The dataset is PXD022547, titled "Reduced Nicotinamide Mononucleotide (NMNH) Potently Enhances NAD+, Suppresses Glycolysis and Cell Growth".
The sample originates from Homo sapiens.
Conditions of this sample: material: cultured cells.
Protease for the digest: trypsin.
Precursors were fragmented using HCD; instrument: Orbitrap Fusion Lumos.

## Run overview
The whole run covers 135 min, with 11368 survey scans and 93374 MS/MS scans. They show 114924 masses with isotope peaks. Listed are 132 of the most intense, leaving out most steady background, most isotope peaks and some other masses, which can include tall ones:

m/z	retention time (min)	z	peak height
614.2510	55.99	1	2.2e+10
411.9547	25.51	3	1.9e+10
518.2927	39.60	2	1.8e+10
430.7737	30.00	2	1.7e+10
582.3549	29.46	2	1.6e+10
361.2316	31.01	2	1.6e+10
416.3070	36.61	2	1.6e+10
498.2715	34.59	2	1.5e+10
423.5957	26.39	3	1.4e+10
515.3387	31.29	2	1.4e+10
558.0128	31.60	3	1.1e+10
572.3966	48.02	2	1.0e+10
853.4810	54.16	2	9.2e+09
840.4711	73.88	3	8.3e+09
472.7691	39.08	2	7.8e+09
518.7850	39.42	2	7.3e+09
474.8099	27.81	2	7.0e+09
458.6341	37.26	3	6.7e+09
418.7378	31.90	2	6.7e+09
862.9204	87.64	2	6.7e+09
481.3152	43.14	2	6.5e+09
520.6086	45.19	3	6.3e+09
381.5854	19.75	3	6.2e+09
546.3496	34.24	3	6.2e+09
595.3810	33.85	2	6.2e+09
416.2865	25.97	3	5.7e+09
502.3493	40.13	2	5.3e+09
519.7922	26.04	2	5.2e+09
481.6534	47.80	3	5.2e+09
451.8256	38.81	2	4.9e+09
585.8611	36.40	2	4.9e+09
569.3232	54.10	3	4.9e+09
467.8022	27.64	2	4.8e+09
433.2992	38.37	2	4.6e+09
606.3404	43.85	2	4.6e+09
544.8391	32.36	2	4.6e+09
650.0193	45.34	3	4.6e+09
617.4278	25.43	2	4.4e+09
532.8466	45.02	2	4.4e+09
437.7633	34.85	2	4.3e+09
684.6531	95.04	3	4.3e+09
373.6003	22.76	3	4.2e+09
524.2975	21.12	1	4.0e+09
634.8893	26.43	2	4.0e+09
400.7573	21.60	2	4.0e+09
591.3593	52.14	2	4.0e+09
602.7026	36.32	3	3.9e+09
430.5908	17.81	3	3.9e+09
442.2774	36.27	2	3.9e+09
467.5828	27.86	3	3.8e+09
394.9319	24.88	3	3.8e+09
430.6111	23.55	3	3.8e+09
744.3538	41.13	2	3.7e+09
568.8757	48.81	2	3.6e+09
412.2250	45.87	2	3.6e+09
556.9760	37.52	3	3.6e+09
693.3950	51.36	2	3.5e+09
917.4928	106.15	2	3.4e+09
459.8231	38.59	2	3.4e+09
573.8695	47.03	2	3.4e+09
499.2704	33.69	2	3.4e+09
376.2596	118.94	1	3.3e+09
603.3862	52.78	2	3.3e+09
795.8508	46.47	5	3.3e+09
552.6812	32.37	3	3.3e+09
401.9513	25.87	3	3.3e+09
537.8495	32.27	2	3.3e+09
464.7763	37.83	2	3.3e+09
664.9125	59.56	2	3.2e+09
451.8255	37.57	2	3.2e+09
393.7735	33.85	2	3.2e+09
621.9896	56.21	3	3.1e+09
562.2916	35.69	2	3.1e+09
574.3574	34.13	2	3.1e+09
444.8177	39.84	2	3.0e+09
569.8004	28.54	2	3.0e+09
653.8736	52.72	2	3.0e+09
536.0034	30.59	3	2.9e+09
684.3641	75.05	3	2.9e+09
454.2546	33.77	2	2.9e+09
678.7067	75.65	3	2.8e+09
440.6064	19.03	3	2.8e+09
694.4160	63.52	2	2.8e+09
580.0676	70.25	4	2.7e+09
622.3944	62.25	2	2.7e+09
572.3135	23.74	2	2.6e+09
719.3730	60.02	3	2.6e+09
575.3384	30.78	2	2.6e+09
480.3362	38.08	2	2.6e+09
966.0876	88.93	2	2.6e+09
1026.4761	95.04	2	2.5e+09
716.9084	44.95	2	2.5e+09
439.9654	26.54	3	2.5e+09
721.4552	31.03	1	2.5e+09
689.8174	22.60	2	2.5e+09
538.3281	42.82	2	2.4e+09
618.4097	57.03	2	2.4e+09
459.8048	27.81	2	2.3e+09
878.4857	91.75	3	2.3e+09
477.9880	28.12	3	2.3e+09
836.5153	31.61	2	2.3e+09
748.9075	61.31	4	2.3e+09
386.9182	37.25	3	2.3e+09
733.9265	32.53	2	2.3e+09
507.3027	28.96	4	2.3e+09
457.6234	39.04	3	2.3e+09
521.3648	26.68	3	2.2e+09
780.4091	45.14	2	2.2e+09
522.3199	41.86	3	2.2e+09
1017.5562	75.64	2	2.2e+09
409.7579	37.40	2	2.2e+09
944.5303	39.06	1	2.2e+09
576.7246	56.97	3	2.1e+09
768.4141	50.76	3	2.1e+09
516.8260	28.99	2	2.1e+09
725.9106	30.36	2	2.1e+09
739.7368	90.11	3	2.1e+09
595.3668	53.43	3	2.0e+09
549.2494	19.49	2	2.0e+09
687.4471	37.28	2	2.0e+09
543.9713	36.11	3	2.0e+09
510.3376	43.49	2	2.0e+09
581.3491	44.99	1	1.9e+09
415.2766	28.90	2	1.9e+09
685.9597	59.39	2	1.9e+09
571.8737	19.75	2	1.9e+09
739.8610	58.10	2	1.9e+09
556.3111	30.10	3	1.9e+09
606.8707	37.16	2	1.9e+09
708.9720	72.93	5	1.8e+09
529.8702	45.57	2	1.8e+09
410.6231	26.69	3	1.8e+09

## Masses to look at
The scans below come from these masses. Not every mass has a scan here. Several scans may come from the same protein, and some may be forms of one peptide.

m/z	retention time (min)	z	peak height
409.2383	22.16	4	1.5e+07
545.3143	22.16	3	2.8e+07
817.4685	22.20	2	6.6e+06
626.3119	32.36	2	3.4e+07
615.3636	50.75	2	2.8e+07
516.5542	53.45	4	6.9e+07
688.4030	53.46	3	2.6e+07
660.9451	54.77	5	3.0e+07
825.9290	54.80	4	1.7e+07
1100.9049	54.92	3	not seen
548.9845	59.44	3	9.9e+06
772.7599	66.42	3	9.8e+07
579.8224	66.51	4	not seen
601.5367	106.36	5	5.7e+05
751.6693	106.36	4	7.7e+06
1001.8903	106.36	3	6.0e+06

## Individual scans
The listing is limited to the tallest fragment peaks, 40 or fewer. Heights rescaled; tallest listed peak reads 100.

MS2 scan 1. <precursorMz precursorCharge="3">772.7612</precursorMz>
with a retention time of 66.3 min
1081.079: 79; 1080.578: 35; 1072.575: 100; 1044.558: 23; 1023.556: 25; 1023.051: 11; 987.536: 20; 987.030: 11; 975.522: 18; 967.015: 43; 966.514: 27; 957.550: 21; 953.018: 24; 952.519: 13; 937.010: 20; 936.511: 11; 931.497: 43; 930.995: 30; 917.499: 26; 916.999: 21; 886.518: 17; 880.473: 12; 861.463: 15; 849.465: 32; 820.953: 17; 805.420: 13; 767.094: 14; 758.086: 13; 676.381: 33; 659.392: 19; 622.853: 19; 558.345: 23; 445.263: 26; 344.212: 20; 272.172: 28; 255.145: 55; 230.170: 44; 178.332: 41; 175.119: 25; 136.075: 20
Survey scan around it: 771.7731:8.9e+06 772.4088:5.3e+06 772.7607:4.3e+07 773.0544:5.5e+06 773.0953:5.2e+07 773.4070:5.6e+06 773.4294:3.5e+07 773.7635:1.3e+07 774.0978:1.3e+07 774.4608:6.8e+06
Possible peptides:
1. (tmt)-NTLTNIAMRPGLEGYALPR | 99%
From: DNA replication licensing factor MCM5 (MCM5, P33992)
Peak annotations:
y10	1072.58
y2-NH3	255.15
cleaved tag	230.17
b15^2+ iso1	931.50
b16^2+ iso1	967.02
y6	676.38
b14^2+	849.47
b15^2+	931.00
y2	272.17
b16^2+	966.51
b2	445.26
y1	175.12
b17^2+ iso1	1023.56
b3	558.35
b7	957.55
y17^2+ iso1	937.01
b1	344.21
y18^2+ iso1	987.54
Y immonium	136.08
b9^2+	622.85
b4	659.39
y9	975.52
b6	886.52
b13^2+	820.95
prec-NH3^3+	767.09
y7	805.42
b17^2+	1023.05
y17^2+	936.51
y18^2+	987.03

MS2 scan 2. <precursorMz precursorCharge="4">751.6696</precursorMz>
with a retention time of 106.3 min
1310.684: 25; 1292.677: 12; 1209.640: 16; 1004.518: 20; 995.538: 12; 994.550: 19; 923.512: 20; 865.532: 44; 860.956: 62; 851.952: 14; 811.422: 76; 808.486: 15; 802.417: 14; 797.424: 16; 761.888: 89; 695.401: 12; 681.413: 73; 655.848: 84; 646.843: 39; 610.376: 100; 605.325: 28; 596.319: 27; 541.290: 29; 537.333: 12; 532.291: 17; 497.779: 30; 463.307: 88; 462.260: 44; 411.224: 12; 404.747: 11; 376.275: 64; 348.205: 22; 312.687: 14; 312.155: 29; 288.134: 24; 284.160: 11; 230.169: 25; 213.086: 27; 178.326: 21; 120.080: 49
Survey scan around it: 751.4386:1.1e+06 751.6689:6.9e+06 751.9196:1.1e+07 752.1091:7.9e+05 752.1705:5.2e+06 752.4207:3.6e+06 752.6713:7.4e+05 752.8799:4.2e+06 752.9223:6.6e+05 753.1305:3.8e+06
Possible peptides:
1. (tmt)-GIHSAIDASQTPDVVFASILAAFSK(tmt) | 99%
From: Adenylate kinase 2, mitochondrial (AK2, P54819)
Peak annotations:
y3	610.38
b13^2+	761.89
y2	463.31
b11^2+	655.85
b14^2+	811.42
y4	681.41
y1	376.28
b15^2+	860.96
F immonium	120.08
y6	865.53
b7^2+	462.26
b11-H2O^2+	646.84
b8^2+	497.78
b9^2+	541.29
int. PDV	312.16
b10^2+	605.33
b10-H2O^2+	596.32
int. PD	213.09
cleaved tag	230.17
b11	1310.68
b5^2+	348.21
b7	923.51
b18-H2O^2+	1004.52
b8	994.55
b9-H2O^2+	532.29
b10	1209.64
b6	808.49
b4^2+	312.69
b14-H2O^2+	802.42
b15-H2O^2+	851.95
b11-H2O	1292.68
int. PDVV	411.22
b3	537.33
b5	695.40
b6^2+	404.75

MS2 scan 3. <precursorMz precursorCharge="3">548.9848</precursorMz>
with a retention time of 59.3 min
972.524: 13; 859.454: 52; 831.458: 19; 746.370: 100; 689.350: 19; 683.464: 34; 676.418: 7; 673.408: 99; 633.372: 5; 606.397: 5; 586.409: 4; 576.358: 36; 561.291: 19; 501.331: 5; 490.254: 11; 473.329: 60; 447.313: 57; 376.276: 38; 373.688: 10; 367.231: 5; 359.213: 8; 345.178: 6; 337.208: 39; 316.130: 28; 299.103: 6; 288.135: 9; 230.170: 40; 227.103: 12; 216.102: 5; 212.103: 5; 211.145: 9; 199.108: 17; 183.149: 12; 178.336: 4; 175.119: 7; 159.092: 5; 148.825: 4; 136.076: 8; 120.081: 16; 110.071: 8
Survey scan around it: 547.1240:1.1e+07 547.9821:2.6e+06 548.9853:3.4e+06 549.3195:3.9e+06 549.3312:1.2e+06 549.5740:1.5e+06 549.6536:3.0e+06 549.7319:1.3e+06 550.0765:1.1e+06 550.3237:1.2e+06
Possible peptides:
1. (tmt)-EMAQGLLPEAK(tmt) | 99%
From: Integrator complex subunit 11 (INTS11, Q5TA45)
Peak annotations:
b5	746.37
y4	673.41
y2	447.31
b6	859.45
cleaved tag	230.17
y4^2+	337.21
y1	376.28
y3	576.36
a6	831.46
b3	561.29
b4	689.35
int. PE-CO	199.11
int. LP-CO	183.15
int. PE	227.10
b2	490.25
int. LP	211.15
b1	359.21

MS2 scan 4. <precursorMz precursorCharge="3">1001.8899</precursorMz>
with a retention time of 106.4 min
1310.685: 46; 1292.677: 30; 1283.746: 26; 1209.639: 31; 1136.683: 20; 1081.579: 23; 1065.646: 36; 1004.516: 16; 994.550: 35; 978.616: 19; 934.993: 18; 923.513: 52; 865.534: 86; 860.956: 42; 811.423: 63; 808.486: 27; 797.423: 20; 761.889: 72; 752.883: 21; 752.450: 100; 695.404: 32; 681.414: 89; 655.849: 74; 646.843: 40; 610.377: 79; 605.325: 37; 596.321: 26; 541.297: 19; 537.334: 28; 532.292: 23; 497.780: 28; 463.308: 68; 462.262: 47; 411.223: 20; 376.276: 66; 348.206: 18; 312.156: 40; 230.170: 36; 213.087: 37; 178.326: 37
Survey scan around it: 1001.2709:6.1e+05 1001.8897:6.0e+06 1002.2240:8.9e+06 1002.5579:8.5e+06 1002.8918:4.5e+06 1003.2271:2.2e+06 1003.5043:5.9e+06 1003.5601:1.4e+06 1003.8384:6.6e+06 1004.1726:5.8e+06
The same neutral mass as scan 2, at another charge and at about the same time. The peaks in common include that scan's b13^2+, b14^2+, b15^2+, y1, y2, y3, y4 and y6.
Possible peptides:
1. (tmt)-GIHSAIDASQTPDVVFASILAAFSK(tmt) | 99%
From: Adenylate kinase 2, mitochondrial (AK2, P54819)
Peak annotations:
y5	752.45
y4	681.41
y6	865.53
y3	610.38
b11^2+	655.85
b13^2+	761.89
y2	463.31
y1	376.28
b14^2+	811.42
b7	923.51
b7^2+	462.26
b11	1310.69
b15^2+	860.96
b11-H2O^2+	646.84
int. PDV	312.16
int. PD	213.09
b10^2+	605.33
y8	1065.65
cleaved tag	230.17
b8	994.55
b5	695.40
b10	1209.64
b11-H2O	1292.68
b8^2+	497.78
b3	537.33
b6	808.49
y10	1283.75
b10-H2O^2+	596.32
b9	1081.58
b9-H2O^2+	532.29
b13-H2O^2+	752.88
int. PDVV	411.22
y9	1136.68
y7	978.62
b9^2+	541.30
b5^2+	348.21
b18-H2O^2+	1004.52

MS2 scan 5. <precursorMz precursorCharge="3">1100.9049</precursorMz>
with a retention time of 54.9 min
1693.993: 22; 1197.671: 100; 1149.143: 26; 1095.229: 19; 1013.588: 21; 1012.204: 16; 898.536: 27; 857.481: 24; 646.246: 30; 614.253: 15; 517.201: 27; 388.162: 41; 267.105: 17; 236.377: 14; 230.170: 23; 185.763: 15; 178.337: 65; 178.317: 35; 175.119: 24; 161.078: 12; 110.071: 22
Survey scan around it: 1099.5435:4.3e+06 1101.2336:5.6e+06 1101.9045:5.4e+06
Possible peptides:
1. SYHEEFNPPK(tmt)EPMK(tmt)DDITGEPLIR | 90%
From: Adenylate kinase 2, mitochondrial (AK2, P54819)
Peak annotations:
y17^2+	1197.67
b3	388.16
b5	646.25
b4	517.20
y8	898.54
y16^2+	1149.14
y1	175.12
y13^2+	857.48
cleaved tag	230.17
H immonium	110.07
prec-NH3^3+	1095.23

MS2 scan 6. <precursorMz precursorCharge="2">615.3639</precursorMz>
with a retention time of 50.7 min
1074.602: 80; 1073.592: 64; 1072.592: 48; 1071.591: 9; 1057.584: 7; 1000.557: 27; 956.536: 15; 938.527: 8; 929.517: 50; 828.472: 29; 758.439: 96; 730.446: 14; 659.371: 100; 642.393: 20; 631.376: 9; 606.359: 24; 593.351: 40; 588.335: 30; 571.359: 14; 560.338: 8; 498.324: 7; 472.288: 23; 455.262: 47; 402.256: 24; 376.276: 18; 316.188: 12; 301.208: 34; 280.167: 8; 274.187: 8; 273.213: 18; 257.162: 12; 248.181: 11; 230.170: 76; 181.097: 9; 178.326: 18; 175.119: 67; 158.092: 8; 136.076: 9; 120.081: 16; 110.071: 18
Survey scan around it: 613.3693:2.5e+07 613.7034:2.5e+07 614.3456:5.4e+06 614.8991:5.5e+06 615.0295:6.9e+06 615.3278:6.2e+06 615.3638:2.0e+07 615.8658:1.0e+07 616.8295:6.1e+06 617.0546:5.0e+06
Possible peptides:
1. (tmt)-ATWAVPTVR | 99%
From: Integrator complex assembly factor BRAT1 (BRAT1, Q6PJG6)
Peak annotations:
b4	659.37
b5	758.44
cleaved tag	230.17
y1	175.12
y8	929.52
y4-NH3	455.26
b1	301.21
b3	588.34
y7	828.47
b2	402.26
prec-H2O^2+	606.36
y4	472.29
y6	642.39
a1	273.21
b7	956.54
a5	730.45
y5	571.36
y2-NH3	257.16
a4	631.38
b7-H2O	938.53
y1-NH3	158.09
y2	274.19
a3	560.34

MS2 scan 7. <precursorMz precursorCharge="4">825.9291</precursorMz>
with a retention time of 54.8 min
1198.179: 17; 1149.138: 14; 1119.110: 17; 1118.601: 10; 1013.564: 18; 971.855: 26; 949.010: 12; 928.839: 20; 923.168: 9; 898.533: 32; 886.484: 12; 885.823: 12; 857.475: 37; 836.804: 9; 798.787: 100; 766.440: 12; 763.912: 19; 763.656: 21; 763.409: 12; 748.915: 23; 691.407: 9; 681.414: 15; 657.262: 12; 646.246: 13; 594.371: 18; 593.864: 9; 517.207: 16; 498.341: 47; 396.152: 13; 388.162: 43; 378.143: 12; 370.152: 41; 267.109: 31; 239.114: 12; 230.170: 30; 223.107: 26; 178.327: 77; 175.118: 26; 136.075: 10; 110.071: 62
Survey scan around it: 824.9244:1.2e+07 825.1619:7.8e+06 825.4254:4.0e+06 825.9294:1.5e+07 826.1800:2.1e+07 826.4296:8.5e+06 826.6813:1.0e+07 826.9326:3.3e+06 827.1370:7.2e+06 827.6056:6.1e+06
Same neutral mass as scan 5, in a different charge state and at about the same time. Shared peaks include that scan's b3, b4, b5, y1, y8, y13^2+ and y16^2+.
Possible peptides:
1. SYHEEFNPPK(tmt)EPMK(tmt)DDITGEPLIR | 90%
From: Adenylate kinase 2, mitochondrial (AK2, P54819)
Peak annotations:
y17^3+	798.79
H immonium	110.07
y4	498.34
b3	388.16
b3-H2O	370.15
y13^2+	857.48
y8	898.53
int. HE	267.11
cleaved tag	230.17
y21^3+	971.86
y1	175.12
a2	223.11
y22^4+ iso1	763.66
y20^3+	928.84
y22^4+ iso2	763.91
y9	1013.56
b4	517.21
int. PPK(tmt)E	681.41
y16^2+	1149.14
b5	646.25
int. HEE	396.15
int. HEE-H2O	378.14
int. HE-CO	239.11
y16^3+	766.44
y19^3+	885.82
y22^4+	763.41
Y immonium	136.08
y18^3+	836.80

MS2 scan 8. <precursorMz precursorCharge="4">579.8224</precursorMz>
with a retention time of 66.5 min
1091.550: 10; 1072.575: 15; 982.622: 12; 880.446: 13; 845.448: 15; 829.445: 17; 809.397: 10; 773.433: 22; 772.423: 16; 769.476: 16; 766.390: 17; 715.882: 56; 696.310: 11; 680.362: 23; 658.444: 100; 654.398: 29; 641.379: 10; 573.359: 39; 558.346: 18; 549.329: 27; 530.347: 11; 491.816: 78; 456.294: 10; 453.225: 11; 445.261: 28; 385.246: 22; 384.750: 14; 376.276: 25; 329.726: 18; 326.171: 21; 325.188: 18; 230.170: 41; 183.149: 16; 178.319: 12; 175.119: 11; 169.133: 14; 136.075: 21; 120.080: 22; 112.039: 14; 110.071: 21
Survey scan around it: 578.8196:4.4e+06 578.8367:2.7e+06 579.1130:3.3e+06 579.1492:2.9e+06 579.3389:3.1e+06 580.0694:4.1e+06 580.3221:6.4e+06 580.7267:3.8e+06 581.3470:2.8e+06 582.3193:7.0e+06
Same neutral mass as scan 1, at another charge and at about the same time. Shared peaks include scan 1's b2, b3, y1 and y10.
Possible peptides:
1. (tmt)-NTLTNIAMRPGLEGYALPR | 99%
From: DNA replication licensing factor MCM5 (MCM5, P33992)
Peak annotations:
y13^2+	715.88
cleaved tag	230.17
b2	445.26
y12^2+	680.36
b5	773.43
Y immonium	136.08
b3	558.35
y15^2+	829.45
y14^2+	772.42
y10	1072.58
a3	530.35
y1	175.12
b4-H2O	641.38
y4	456.29

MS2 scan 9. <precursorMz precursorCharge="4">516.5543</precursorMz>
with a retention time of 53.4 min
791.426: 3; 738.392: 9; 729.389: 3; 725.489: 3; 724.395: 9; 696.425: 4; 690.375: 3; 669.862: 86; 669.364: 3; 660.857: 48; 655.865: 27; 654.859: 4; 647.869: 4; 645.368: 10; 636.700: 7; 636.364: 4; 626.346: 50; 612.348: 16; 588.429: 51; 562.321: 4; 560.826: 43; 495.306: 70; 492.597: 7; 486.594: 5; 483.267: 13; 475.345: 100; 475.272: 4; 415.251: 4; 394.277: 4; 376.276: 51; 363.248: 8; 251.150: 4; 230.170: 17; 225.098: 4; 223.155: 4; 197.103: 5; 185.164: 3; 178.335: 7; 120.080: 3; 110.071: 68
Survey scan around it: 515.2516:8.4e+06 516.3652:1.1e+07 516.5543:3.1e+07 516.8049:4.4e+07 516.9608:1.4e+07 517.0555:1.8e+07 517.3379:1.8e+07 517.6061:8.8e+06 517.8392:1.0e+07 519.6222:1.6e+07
Possible peptides:
1. (tmt)-SLK(tmt)SDMMSHLVK(tmt) | 99%
From: DNA replication licensing factor MCM5 (MCM5, P33992)
Peak annotations:
y2	475.35
b8^2+	669.86
b5^2+	495.31
H immonium	110.07
y1	376.28
y3	588.43
b7^2+	626.35
b8-H2O^2+	660.86
b6^2+	560.83
cleaved tag	230.17
b9^2+	738.39
y4^2+	363.25
b9^3+	492.60
int. SH-CO	197.10
int. HL-CO	223.16
int. SH	225.10
b3^2+	394.28
int. HL	251.15
y4	725.49
b9-H2O^2+	729.39
Probable co-eluting peptide: (tmt)-ANFQTIGLSAAAR (3+), giving b2 415.25, b3 562.32, y7 645.37, b4 690.38, b5 791.43

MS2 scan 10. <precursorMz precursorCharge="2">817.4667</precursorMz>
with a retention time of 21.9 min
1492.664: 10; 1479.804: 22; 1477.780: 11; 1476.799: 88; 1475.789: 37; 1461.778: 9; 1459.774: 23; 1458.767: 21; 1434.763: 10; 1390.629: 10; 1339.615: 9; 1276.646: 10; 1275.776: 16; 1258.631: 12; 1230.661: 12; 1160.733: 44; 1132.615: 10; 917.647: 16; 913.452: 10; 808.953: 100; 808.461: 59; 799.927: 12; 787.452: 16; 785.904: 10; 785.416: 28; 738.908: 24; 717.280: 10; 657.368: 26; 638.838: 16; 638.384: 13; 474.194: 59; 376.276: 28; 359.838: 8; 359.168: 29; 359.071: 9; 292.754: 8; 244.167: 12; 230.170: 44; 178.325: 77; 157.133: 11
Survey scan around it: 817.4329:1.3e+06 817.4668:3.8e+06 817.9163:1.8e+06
Possible peptides:
1. RSDDNEK(tmt)ALK(tmt) | 45%
From: Adenylate kinase 2, mitochondrial (AK2, P54819), if the peptide is right
Peak annotations:
prec-NH3^2+	808.95
b4	474.19
prec-H2O^2+	808.46
cleaved tag	230.17
y6	1160.73
b3	359.17
y1	376.28
y4	917.65
y7	1275.78
y7^2+	638.38
b6	717.28

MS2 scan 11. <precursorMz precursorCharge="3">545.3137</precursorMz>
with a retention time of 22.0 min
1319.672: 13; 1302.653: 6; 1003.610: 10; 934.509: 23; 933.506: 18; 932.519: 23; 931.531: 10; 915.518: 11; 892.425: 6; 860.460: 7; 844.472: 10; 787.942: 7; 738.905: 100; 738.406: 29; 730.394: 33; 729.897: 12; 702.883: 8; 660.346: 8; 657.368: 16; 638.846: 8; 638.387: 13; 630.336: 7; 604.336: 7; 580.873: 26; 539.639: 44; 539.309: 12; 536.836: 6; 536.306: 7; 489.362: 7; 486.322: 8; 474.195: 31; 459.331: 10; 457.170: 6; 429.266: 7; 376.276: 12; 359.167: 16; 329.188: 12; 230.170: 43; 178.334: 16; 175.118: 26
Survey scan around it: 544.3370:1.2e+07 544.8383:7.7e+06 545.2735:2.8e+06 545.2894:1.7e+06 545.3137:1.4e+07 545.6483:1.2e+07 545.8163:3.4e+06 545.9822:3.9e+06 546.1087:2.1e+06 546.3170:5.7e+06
Possible peptides:
1. RSDDNEK(tmt)ALK(tmt) | 99%
From: Adenylate kinase 2, mitochondrial (AK2, P54819)
Peak annotations:
prec-NH3^3+	539.64
cleaved tag	230.17
b4	474.20
y6^2+	580.87
b3	359.17
y7^2+	638.39
prec-H2O^3+	539.31
y1	376.28
y4^2+	459.33
y2	489.36
b4-NH3	457.17

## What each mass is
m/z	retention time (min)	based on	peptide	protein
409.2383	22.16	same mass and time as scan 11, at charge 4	RSDDNEK(tmt)ALK(tmt)	AK2
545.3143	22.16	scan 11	RSDDNEK(tmt)ALK(tmt)	AK2
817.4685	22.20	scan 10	RSDDNEK(tmt)ALK(tmt) (only a guess)	AK2, if the peptide is right
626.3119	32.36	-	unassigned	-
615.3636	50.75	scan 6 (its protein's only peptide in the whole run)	(tmt)-ATWAVPTVR	BRAT1 (rests on one peptide)
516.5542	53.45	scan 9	(tmt)-SLK(tmt)SDMMSHLVK(tmt)	MCM5
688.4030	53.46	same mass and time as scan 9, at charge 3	(tmt)-SLK(tmt)SDMMSHLVK(tmt)	MCM5
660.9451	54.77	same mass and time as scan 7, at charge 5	SYHEEFNPPK(tmt)EPMK(tmt)DDITGEPLIR	AK2
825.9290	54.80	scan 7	SYHEEFNPPK(tmt)EPMK(tmt)DDITGEPLIR	AK2
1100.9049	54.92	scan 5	SYHEEFNPPK(tmt)EPMK(tmt)DDITGEPLIR	AK2
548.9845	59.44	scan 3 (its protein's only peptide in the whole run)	(tmt)-EMAQGLLPEAK(tmt)	INTS11 (rests on one peptide)
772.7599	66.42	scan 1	(tmt)-NTLTNIAMRPGLEGYALPR	MCM5
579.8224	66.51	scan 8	(tmt)-NTLTNIAMRPGLEGYALPR	MCM5
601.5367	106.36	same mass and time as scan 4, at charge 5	(tmt)-GIHSAIDASQTPDVVFASILAAFSK(tmt)	AK2
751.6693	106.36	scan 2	(tmt)-GIHSAIDASQTPDVVFASILAAFSK(tmt)	AK2
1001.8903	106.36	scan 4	(tmt)-GIHSAIDASQTPDVVFASILAAFSK(tmt)	AK2

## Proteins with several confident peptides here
- Scans 1, 8 and 9: 2 peptides of DNA replication licensing factor MCM5 (MCM5, P33992). These scans cover residues 139-150 and 177-195 of its 734 residues.
- Scans 2, 4, 5, 7 and 11: 3 peptides of Adenylate kinase 2, mitochondrial (AK2, P54819). These scans cover residues 151-184 and 205-229 of its 239 residues. Scan 10 may belong here too.